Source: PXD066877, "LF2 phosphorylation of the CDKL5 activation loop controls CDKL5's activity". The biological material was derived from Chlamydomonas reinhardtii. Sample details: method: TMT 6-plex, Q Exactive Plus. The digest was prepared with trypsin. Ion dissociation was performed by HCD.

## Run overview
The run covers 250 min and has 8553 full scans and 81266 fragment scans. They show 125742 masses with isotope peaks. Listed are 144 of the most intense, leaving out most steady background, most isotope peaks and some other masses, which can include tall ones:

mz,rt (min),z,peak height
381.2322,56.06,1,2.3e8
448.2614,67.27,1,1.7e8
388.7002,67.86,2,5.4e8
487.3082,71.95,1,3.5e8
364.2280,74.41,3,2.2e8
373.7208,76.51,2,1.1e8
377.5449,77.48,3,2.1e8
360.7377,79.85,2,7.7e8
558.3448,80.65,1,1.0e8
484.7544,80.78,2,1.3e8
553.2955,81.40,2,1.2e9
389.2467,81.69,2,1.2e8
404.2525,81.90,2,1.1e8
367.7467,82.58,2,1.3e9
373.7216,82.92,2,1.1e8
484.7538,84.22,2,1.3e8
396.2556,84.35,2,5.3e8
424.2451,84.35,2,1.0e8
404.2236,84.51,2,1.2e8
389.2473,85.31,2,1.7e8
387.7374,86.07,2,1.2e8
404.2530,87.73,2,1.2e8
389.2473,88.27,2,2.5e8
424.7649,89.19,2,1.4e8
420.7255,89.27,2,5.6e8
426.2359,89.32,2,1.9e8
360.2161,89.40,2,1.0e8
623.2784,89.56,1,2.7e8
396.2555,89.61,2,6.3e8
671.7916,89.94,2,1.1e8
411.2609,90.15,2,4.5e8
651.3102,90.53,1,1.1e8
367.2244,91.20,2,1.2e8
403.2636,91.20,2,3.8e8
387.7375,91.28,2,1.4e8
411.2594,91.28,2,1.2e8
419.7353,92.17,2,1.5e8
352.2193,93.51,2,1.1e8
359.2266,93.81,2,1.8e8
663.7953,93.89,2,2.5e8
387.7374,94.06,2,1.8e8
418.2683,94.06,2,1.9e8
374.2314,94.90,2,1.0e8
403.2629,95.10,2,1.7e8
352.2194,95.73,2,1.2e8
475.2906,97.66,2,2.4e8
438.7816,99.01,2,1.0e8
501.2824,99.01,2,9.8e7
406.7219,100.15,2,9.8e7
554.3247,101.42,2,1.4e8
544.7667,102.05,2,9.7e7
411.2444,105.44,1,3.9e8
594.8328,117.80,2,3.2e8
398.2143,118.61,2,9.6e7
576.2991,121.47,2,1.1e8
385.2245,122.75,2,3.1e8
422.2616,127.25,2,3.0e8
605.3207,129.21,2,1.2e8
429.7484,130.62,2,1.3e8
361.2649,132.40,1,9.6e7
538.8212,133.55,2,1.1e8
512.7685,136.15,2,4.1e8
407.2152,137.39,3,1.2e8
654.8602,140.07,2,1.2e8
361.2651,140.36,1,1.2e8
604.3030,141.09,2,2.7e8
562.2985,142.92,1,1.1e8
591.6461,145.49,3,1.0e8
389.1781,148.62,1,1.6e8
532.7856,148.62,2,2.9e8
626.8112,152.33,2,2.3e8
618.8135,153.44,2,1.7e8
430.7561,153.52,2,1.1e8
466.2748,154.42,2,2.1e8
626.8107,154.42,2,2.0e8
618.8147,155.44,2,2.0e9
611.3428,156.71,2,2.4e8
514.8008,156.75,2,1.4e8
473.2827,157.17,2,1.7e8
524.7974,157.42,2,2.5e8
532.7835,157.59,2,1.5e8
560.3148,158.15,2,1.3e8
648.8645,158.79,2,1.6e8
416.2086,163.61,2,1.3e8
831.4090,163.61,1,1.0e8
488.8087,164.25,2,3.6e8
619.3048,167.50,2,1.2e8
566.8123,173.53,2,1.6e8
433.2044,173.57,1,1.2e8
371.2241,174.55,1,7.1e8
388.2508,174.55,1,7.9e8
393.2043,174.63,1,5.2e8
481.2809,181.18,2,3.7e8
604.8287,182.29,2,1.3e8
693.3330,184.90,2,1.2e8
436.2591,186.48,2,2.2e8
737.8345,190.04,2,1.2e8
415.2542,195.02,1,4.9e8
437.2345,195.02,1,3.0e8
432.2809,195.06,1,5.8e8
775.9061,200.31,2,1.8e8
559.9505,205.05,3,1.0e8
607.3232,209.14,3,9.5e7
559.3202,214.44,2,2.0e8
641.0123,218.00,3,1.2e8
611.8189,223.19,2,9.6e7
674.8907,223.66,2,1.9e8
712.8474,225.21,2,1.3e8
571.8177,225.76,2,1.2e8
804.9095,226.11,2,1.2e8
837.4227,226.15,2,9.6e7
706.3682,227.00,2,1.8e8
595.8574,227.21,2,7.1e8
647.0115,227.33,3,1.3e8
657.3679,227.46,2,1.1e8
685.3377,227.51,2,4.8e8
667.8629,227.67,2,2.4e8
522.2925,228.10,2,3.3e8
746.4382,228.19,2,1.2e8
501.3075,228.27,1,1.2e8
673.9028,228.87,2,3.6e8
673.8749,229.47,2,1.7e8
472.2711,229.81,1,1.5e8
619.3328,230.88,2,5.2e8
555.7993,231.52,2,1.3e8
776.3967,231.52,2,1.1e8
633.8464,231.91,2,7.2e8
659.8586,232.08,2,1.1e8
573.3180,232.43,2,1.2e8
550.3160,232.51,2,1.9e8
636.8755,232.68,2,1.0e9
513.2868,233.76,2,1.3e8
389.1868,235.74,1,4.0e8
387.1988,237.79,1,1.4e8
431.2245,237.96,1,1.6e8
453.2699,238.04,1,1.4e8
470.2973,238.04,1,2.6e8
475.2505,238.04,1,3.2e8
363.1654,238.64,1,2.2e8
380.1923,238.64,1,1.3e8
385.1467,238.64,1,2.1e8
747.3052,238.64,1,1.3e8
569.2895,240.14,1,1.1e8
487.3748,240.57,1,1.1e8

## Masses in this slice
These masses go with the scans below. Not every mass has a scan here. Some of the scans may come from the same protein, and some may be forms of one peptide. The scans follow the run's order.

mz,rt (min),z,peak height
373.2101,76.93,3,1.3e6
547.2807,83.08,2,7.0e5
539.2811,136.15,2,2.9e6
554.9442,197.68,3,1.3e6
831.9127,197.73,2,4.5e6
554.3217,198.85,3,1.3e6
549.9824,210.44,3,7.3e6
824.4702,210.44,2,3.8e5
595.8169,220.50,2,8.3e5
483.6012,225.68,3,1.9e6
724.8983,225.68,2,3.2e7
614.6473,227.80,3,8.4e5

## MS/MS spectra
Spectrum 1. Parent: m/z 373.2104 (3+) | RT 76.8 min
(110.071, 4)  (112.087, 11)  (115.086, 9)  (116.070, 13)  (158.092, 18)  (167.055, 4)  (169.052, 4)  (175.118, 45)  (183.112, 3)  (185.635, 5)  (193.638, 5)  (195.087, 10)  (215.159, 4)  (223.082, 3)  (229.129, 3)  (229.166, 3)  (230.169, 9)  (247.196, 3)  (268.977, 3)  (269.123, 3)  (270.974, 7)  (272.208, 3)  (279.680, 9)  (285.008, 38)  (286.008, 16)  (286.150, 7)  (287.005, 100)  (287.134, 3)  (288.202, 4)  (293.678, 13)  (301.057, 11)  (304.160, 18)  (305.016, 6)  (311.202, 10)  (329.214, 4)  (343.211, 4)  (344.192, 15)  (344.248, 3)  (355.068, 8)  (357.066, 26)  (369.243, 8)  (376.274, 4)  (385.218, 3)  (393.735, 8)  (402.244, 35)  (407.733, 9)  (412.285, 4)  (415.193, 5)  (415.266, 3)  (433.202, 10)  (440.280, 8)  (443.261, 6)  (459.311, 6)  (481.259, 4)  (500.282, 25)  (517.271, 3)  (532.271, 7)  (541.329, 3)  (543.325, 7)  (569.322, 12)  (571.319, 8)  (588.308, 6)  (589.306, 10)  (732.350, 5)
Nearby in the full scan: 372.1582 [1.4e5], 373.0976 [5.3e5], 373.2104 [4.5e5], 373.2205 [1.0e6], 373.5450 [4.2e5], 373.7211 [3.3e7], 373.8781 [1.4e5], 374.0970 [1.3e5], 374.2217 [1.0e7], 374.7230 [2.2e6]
Fragment assignments:
112.09 → R-NH3 immonium
158.09 → y1-NH3
175.12 → y1
193.64 → b1²⁺
230.17 → intact tag
286.15 → y2-H2O
287.13 → y2-NH3
293.68 → b3²⁺
304.16 → y2
343.21 → b4²⁺
407.73 → b5²⁺
415.19 → y3-H2O
433.20 → y3
440.28 → b2-NH3
532.27 → y4
569.32 → b3-NH3
732.35 → y6
Assignment: (tmt)-RAEVEER (confidence 0.85); else other (confidence 0.15)
From: Cilia- and flagella-associated protein 44 (CFAP44, A8J1V4)

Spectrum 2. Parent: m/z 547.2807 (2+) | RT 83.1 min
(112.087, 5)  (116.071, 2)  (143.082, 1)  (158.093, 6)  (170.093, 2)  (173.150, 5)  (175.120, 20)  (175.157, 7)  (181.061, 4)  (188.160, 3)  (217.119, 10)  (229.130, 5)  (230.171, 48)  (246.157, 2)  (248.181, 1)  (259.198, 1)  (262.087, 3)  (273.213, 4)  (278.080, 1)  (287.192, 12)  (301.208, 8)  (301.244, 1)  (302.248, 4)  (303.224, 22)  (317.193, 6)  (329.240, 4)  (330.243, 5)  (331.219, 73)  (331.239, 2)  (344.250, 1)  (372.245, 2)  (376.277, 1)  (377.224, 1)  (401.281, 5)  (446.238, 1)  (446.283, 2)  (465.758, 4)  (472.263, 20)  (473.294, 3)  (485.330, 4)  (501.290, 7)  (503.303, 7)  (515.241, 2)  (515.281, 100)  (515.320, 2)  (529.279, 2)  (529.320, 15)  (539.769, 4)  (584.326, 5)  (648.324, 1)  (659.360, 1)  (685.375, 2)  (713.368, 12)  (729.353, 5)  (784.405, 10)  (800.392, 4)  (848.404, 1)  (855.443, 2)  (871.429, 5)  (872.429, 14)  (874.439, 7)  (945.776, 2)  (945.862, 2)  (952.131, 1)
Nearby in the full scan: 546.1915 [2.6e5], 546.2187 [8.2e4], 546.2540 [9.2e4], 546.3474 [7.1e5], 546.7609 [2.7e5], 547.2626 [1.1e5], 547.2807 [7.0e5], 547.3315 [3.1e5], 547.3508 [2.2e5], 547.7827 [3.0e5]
Fragment assignments:
112.09 → R-NH3 immonium
158.09 → y1-NH3
175.12 → y1
229.13 → y2-NH3
230.17 → intact tag
246.16 → y2
273.21 → a1
301.21 → b1
317.19 → y3
344.25 → a2
372.25 → b2
446.24 → y4
473.29 → a3
501.29 → b3
515.28 → precursor-CH4SO²⁺
584.33 → b4-CH4SO
648.32 → b4
713.37 → b5-CH4SO
729.35 → y7-CH4SO
784.41 → b6-CH4SO
848.40 → b6
855.44 → b7-CH4SO
Assignment: (tmt)-AAEM(ox)EAAR (confidence 0.90)
From: Uncharacterized protein (CHLRE_12g497200v5, A8JGM3)

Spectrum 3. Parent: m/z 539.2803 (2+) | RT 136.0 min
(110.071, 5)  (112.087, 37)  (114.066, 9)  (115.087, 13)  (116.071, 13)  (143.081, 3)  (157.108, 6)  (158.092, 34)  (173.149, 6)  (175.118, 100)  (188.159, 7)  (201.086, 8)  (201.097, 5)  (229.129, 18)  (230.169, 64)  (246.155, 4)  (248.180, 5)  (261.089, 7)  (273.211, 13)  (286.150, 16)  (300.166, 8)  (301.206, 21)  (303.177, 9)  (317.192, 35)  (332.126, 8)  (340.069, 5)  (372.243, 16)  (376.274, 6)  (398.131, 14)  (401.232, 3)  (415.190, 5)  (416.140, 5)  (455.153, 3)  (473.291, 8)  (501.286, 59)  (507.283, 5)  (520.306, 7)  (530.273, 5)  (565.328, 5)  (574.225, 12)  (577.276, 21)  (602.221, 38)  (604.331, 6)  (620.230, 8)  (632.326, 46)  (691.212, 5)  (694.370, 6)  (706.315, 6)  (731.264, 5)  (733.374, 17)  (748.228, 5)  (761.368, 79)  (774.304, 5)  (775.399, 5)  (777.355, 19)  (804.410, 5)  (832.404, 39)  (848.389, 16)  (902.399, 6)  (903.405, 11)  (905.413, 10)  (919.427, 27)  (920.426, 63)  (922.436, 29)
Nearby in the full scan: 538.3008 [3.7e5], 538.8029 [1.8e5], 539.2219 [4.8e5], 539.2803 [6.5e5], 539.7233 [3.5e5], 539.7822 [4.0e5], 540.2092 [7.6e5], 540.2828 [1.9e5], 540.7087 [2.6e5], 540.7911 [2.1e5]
Compared with scan 2, the neutral mass is about 16.00 Da lighter. Recurring here: that scan's b1, b2, b3, y1, y2 and y3. Moved by the same mass: scan 2's b4 to 632.33, b6 to 832.40.
Fragment assignments:
112.09 → R-NH3 immonium
115.09 → int(AA-CO)
143.08 → int(AA)
157.11 → y1-H2O
158.09 → y1-NH3
175.12 → y1
201.09 → int(AE)
229.13 → y2-NH3
230.17 → intact tag
246.16 → y2
261.09 → int(EM)
273.21 → a1
300.17 → y3-NH3
301.21 → b1
317.19 → y3
332.13 → int(AEM)
372.24 → b2
473.29 → a3
501.29 → b3
530.27 → precursor-H2O²⁺
577.28 → y5
604.33 → a4
632.33 → b4
706.32 → y6
733.37 → a5
761.37 → b5
777.36 → y7
804.41 → a6
832.40 → b6
Assignment: (tmt)-AAEMEAAR (confidence 0.99)
From: Uncharacterized protein (CHLRE_12g497200v5, A8JGM3)

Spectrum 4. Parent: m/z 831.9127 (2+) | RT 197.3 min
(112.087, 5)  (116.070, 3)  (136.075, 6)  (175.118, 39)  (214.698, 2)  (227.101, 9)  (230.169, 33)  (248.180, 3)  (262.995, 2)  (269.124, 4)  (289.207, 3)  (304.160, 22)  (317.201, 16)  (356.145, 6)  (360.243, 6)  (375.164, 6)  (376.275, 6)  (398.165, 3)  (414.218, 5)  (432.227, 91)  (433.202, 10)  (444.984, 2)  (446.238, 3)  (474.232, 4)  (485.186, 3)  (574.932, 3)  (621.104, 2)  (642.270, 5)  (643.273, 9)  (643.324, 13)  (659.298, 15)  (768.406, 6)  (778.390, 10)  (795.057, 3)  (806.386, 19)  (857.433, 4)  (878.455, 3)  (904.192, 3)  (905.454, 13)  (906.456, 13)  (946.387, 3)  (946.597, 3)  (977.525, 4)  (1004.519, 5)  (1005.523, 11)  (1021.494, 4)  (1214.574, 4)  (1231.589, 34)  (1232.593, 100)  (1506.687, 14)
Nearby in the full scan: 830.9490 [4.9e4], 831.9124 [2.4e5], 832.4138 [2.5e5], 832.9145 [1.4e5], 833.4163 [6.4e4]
Fragment assignments:
112.09 → R-NH3 immonium
136.08 → Y immonium
175.12 → y1
227.10 → int(PE)
230.17 → intact tag
289.21 → a1
304.16 → y2
317.20 → b1
356.15 → int(PEE)
375.16 → int(PNY)
414.22 → b2-H2O
432.23 → b2
433.20 → y3
474.23 → int(PNYV)
485.19 → int(PEEE)
642.27 → y5-NH3
643.32 → b4
659.30 → y5
778.39 → a5
806.39 → b5
857.43 → y7
905.45 → b6
906.46 → b6 13C
1004.52 → b7
1214.57 → y10-NH3
1231.59 → y10
Assignment: (tmt)-SDPNYVVPEEER (confidence 0.99)
From: Cilia- and flagella-associated protein 44 (CFAP44, A8J1V4)

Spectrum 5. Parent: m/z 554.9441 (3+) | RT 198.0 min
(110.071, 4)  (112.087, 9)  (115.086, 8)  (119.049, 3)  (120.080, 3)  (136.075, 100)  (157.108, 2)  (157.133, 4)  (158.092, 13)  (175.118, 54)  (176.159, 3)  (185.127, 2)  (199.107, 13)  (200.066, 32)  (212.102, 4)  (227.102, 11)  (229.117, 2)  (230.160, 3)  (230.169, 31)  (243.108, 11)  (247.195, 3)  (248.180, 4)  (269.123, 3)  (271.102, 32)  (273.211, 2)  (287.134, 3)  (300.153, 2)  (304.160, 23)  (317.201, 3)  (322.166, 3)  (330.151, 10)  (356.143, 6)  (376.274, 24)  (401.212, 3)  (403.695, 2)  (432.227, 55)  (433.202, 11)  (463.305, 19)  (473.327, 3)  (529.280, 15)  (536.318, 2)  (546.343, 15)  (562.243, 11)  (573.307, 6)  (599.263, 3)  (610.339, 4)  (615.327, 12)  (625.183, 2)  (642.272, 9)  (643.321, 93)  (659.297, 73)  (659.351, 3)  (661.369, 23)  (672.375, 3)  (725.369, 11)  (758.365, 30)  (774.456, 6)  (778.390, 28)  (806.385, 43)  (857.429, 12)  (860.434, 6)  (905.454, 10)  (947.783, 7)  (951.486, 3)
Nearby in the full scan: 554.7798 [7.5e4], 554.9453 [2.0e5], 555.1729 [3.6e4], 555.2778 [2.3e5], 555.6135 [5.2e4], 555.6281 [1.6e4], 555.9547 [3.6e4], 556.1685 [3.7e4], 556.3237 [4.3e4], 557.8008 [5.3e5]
Same neutral mass as scan 4, in a different charge state. The peaks in common include that scan's b4, b5, b6, y1, y2, y3, y5 and y7.
Fragment assignments:
112.09 → R-NH3 immonium
136.08 → Y immonium
157.11 → y1-H2O
158.09 → y1-NH3
175.12 → y1
199.11 → int(PE-CO)
212.10 → int(PN)
227.10 → int(PE)
230.17 → intact tag
287.13 → y2-NH3
304.16 → y2
317.20 → b1
330.15 → y5²⁺
356.14 → int(PEE)
432.23 → b2
433.20 → y3
529.28 → b3
562.24 → y4
615.33 → a4
642.27 → y5-NH3
643.32 → b4
659.30 → y5
758.37 → y6
778.39 → a5
806.39 → b5
857.43 → y7
905.45 → b6
Assignment: (tmt)-SDPNYVVPEEER (confidence 0.99)
From: Cilia- and flagella-associated protein 44 (CFAP44, A8J1V4)

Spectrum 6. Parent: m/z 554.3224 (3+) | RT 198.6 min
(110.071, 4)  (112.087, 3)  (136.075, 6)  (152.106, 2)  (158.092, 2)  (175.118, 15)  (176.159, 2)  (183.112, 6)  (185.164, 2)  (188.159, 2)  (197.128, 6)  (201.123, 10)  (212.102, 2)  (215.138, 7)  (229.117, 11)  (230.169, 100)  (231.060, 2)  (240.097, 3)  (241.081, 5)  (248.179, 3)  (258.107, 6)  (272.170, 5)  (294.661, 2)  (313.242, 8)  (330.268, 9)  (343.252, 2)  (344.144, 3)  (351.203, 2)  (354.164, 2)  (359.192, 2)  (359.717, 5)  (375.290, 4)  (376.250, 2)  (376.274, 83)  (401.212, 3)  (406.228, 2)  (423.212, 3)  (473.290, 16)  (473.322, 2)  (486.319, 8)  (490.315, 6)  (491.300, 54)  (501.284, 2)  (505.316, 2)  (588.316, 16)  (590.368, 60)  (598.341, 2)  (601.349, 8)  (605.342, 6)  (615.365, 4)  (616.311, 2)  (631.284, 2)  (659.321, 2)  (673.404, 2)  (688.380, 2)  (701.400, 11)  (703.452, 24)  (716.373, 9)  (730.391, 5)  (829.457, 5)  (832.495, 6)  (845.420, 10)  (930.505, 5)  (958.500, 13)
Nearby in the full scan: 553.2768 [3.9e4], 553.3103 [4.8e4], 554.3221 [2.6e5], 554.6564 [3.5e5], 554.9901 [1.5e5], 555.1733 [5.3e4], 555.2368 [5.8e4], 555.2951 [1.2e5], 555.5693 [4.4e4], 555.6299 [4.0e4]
Fragment assignments:
201.12 → a2
229.12 → b2
230.17 → intact tag
231.06 → int(DD)
240.10 → int(QE-H2O)
258.11 → int(QE)
344.14 → b3
351.20 → b4²⁺
376.27 → y1
406.23 → b5-H2O²⁺
473.29 → y2-H2O
486.32 → int(K(tmt)Q)
491.30 → y2
588.32 → int(DDK(tmt))
590.37 → y3
601.35 → int(DK(tmt)Q)
615.37 → int(K(tmt)QE)
673.40 → a4
701.40 → b4
703.45 → y4
716.37 → int(DDK(tmt)Q)
730.39 → int(DK(tmt)QE)
829.46 → b5
832.50 → y5
930.51 → a6
958.50 → b6
Assignment: LDDK(tmt)QEIVDK(tmt) (confidence 0.99)
From: Cilia- and flagella-associated protein 44 (CFAP44, A8J1V4)

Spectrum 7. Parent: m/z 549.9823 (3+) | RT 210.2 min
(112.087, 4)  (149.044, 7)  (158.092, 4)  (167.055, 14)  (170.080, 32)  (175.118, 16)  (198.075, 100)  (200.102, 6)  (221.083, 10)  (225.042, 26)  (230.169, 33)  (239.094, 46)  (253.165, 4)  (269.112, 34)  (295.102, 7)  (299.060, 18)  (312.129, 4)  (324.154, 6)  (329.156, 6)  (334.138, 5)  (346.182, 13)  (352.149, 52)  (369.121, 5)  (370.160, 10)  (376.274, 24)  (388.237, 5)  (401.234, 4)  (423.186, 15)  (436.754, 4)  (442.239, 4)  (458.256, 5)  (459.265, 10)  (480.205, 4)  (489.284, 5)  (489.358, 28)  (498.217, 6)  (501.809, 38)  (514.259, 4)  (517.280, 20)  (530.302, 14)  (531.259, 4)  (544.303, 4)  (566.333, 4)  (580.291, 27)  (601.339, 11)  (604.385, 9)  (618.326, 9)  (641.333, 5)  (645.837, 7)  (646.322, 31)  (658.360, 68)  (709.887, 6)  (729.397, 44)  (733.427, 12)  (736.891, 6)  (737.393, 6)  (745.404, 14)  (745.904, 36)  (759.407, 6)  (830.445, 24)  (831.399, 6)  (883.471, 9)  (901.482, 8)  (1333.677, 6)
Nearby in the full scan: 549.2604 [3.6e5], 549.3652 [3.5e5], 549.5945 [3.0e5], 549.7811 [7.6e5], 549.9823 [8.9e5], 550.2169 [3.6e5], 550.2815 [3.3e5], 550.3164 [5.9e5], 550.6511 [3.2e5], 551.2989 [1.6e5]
Fragment assignments:
112.09 → R-NH3 immonium
230.17 → intact tag
376.27 → y1
388.24 → b2
436.75 → y5-NH3²⁺
458.26 → b6²⁺
489.28 → a3
489.36 → y2
501.81 → y6²⁺
514.26 → b7-NH3²⁺
517.28 → b3
544.30 → precursor-NH3³⁺
566.33 → y7²⁺
580.29 → b8²⁺
604.39 → y3
618.33 → a4
646.32 → b4
733.43 → y4
759.41 → b5
Assignment: (tmt)-GTEELREDLK(tmt) (confidence 0.99)
From: Cilia- and flagella-associated protein 44 (CFAP44, A8J1V4)

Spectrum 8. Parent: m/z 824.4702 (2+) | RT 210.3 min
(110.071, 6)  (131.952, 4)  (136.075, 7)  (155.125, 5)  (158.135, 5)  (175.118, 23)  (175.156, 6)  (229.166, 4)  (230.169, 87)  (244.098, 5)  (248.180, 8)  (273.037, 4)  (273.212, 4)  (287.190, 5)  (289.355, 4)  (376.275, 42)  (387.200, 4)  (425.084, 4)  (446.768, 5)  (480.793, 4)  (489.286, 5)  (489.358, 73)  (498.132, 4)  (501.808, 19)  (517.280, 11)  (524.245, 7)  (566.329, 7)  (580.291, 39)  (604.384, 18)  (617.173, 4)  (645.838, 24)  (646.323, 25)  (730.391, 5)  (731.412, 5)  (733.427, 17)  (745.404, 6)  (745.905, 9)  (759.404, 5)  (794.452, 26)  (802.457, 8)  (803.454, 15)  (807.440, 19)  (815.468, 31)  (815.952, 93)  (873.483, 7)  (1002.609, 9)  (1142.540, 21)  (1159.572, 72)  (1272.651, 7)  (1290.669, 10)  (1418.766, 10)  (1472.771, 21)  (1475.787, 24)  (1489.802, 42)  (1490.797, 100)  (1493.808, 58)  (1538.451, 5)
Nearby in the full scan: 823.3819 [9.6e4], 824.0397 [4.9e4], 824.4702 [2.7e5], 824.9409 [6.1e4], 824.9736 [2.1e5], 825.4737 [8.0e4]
Same neutral mass as scan 7, in a different charge state and at about the same time. Shared peaks include that scan's b5, b8²⁺, y1, y2, y3, y4, y6²⁺ and y7²⁺.
Fragment assignments:
230.17 → intact tag
287.19 → b1
376.28 → y1
489.29 → a3
489.36 → y2
501.81 → y6²⁺
517.28 → b3
566.33 → y7²⁺
580.29 → b8²⁺
604.38 → y3
646.32 → b4
731.41 → a5
733.43 → y4
759.40 → b5
815.47 → precursor-H2O²⁺
815.95 → precursor-NH3²⁺
1002.61 → y6
1142.54 → b8-NH3
1159.57 → b8
1272.65 → b9
Assignment: (tmt)-GTEELREDLK(tmt) (confidence 0.99)
From: Cilia- and flagella-associated protein 44 (CFAP44, A8J1V4)

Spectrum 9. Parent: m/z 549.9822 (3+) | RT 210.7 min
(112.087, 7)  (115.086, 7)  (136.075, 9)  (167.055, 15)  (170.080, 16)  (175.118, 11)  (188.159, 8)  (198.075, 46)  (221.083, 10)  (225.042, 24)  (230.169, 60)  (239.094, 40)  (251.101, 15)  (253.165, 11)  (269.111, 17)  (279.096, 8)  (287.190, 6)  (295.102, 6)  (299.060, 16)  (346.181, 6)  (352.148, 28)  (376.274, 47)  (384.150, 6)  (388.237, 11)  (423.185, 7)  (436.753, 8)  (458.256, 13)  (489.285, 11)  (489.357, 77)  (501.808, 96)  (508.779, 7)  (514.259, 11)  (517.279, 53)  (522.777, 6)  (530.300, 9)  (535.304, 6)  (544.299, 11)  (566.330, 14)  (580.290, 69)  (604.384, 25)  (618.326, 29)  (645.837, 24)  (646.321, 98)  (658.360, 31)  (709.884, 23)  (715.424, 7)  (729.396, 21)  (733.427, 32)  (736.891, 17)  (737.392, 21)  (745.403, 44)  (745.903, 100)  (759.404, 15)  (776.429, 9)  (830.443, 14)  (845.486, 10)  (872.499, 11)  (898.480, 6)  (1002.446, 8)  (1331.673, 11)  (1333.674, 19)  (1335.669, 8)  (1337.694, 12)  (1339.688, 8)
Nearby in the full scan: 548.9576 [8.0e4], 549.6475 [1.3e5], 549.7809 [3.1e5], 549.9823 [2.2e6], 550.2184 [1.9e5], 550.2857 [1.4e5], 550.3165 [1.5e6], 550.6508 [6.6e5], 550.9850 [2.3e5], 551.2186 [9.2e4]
The same precursor as scan 7. Recurring here: that scan's b6²⁺, b8²⁺, y1, y2, y3, y4, y6²⁺ and y7²⁺.
Fragment assignments:
112.09 → R-NH3 immonium
230.17 → intact tag
287.19 → b1
376.27 → y1
388.24 → b2
436.75 → y5-NH3²⁺
458.26 → b6²⁺
489.29 → a3
489.36 → y2
501.81 → y6²⁺
514.26 → b7-NH3²⁺
517.28 → b3
522.78 → b7²⁺
544.30 → precursor-NH3³⁺
566.33 → y7²⁺
580.29 → b8²⁺
604.38 → y3
618.33 → a4
646.32 → b4
733.43 → y4
759.40 → b5
872.50 → y5-NH3
898.48 → b6-NH3
Assignment: (tmt)-GTEELREDLK(tmt) (confidence 0.99)
From: Cilia- and flagella-associated protein 44 (CFAP44, A8J1V4)

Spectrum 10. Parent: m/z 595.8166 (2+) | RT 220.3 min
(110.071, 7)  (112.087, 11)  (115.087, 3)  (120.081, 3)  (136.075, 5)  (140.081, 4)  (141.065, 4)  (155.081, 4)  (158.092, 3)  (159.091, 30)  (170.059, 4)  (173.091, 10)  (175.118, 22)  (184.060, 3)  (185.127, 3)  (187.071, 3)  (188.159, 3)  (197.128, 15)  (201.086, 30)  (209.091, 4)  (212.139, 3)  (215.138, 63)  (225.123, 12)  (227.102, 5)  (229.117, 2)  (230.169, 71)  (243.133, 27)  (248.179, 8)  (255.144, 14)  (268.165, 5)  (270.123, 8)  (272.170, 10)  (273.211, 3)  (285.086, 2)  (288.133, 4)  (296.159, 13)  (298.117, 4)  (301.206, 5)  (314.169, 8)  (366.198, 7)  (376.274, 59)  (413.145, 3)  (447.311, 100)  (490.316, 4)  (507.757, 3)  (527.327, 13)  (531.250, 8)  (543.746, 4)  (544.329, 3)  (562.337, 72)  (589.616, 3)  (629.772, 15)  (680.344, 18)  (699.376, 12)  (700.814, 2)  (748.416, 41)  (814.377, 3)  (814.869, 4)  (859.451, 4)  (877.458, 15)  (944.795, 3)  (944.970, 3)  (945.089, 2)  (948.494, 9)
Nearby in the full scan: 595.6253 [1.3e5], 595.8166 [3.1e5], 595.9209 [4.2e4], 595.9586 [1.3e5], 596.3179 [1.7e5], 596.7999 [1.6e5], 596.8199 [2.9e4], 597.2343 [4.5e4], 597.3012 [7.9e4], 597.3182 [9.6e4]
Fragment assignments:
159.09 → W immonium
173.09 → int(AE-CO)
185.13 → int(LA)
187.07 → int(DA)
201.09 → int(AE)
215.14 → a2
225.12 → b2-H2O
230.17 → intact tag
243.13 → b2
296.16 → b3-H2O
314.17 → b3
366.20 → y4-NH3²⁺
376.27 → y1
447.31 → y2
544.33 → y3-H2O
562.34 → y3
748.42 → y4
859.45 → y5-H2O
877.46 → y5
948.49 → y6
Assignment: ELAEWDAK(tmt) (confidence 0.99)
From: Cilia- and flagella-associated protein 44 (CFAP44, A8J1V4)

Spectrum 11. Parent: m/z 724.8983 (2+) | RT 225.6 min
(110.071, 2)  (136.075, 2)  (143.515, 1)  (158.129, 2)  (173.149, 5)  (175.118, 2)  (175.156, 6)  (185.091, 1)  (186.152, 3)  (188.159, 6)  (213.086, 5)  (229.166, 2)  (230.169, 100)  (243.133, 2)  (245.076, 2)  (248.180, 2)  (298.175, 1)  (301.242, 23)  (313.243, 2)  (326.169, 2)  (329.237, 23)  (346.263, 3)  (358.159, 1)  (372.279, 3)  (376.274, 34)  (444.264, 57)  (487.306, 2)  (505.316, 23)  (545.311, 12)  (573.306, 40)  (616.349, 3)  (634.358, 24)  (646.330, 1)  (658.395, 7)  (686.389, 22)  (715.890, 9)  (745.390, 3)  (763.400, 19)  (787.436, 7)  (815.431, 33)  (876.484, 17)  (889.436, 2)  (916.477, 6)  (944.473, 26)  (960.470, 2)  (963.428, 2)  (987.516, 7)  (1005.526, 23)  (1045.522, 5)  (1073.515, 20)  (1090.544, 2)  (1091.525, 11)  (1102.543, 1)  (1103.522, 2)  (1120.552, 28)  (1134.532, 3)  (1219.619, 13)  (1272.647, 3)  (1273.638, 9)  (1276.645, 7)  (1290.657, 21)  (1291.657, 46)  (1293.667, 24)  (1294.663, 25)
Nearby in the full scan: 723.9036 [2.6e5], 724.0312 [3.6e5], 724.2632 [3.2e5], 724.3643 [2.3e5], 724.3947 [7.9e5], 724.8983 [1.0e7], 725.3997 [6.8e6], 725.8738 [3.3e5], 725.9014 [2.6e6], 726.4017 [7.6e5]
Fragment assignments:
230.17 → intact tag
243.13 → int(EL)
245.08 → int(DE)
301.24 → a1
329.24 → b1
358.16 → int(DEL)
376.27 → y1
444.26 → b2
487.31 → y2-H2O
505.32 → y2
545.31 → a3
573.31 → b3
616.35 → y3-H2O
634.36 → y3
658.40 → a4
686.39 → b4
715.89 → precursor-H2O²⁺
745.39 → y4-H2O
763.40 → y4
787.44 → a5
815.43 → b5
876.48 → y5
916.48 → a6
944.47 → b6
987.52 → y6-H2O
1005.53 → y6
1045.52 → a7
1073.52 → b7
1102.54 → y7-H2O
1103.52 → y7-NH3
1120.55 → y7
Assignment: (tmt)-VDELEEEK(tmt) (confidence 0.99)
From: Cilia- and flagella-associated protein 44 (CFAP44, A8J1V4)

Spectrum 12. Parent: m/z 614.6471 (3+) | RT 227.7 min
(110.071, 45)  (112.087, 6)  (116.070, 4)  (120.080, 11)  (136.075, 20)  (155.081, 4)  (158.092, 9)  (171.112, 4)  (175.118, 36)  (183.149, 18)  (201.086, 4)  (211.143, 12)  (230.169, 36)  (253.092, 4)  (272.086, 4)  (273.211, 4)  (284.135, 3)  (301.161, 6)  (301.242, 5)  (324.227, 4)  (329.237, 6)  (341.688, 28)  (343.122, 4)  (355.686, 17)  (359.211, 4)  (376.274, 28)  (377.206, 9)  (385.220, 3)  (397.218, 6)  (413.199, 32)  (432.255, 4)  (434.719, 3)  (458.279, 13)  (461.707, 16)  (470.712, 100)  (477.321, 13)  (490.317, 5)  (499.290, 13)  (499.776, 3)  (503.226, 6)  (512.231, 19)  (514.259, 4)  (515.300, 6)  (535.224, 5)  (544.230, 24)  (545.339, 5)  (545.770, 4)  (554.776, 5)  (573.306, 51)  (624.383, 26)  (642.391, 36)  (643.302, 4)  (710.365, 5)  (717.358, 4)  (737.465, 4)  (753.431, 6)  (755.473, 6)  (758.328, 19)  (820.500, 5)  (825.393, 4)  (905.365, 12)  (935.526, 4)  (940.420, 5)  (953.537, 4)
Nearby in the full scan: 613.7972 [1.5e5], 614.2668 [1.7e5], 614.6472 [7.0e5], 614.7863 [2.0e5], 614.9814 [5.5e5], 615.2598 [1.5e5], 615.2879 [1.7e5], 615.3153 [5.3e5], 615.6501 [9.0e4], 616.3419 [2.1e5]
Fragment assignments:
112.09 → R-NH3 immonium
120.08 → F immonium
230.17 → intact tag
376.27 → y1
385.22 → b3
477.32 → y2
514.26 → b4
624.38 → y3
643.30 → b5
753.43 → y4
758.33 → b6
905.37 → b7
Assignment: RLDEEDM(ox)IAEFTK(tmt) (confidence 0.90)
From: Cilia- and flagella-associated protein 44 (CFAP44, A8J1V4)

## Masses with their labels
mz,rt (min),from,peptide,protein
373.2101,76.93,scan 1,(tmt)-RAEVEER,CFAP44
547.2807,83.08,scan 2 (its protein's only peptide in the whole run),(tmt)-AAEM(ox)EAAR,Uncharacterized protein (A8JGM3) (rests on one peptide)
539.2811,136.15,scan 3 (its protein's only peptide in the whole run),(tmt)-AAEMEAAR,Uncharacterized protein (A8JGM3) (rests on one peptide)
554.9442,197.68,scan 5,(tmt)-SDPNYVVPEEER,CFAP44
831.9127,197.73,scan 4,(tmt)-SDPNYVVPEEER,CFAP44
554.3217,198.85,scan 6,LDDK(tmt)QEIVDK(tmt),CFAP44
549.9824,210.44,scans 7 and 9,(tmt)-GTEELREDLK(tmt),CFAP44
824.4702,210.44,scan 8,(tmt)-GTEELREDLK(tmt),CFAP44
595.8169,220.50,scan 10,ELAEWDAK(tmt),CFAP44
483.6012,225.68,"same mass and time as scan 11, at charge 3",(tmt)-VDELEEEK(tmt),CFAP44
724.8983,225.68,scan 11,(tmt)-VDELEEEK(tmt),CFAP44
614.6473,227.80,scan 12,RLDEEDM(ox)IAEFTK(tmt),CFAP44

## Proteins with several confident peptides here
- Scans 1, 4, 5, 6, 7, 8, 9, 10, 11 and 12: 7 peptides of Cilia- and flagella-associated protein 44 (CFAP44, A8J1V4). These scans cover residues 1076-1087, 1362-1371, 1484-1496, 1581-1588, 1648-1657, 1666-1673 and 1725-1731 of its 1764 residues.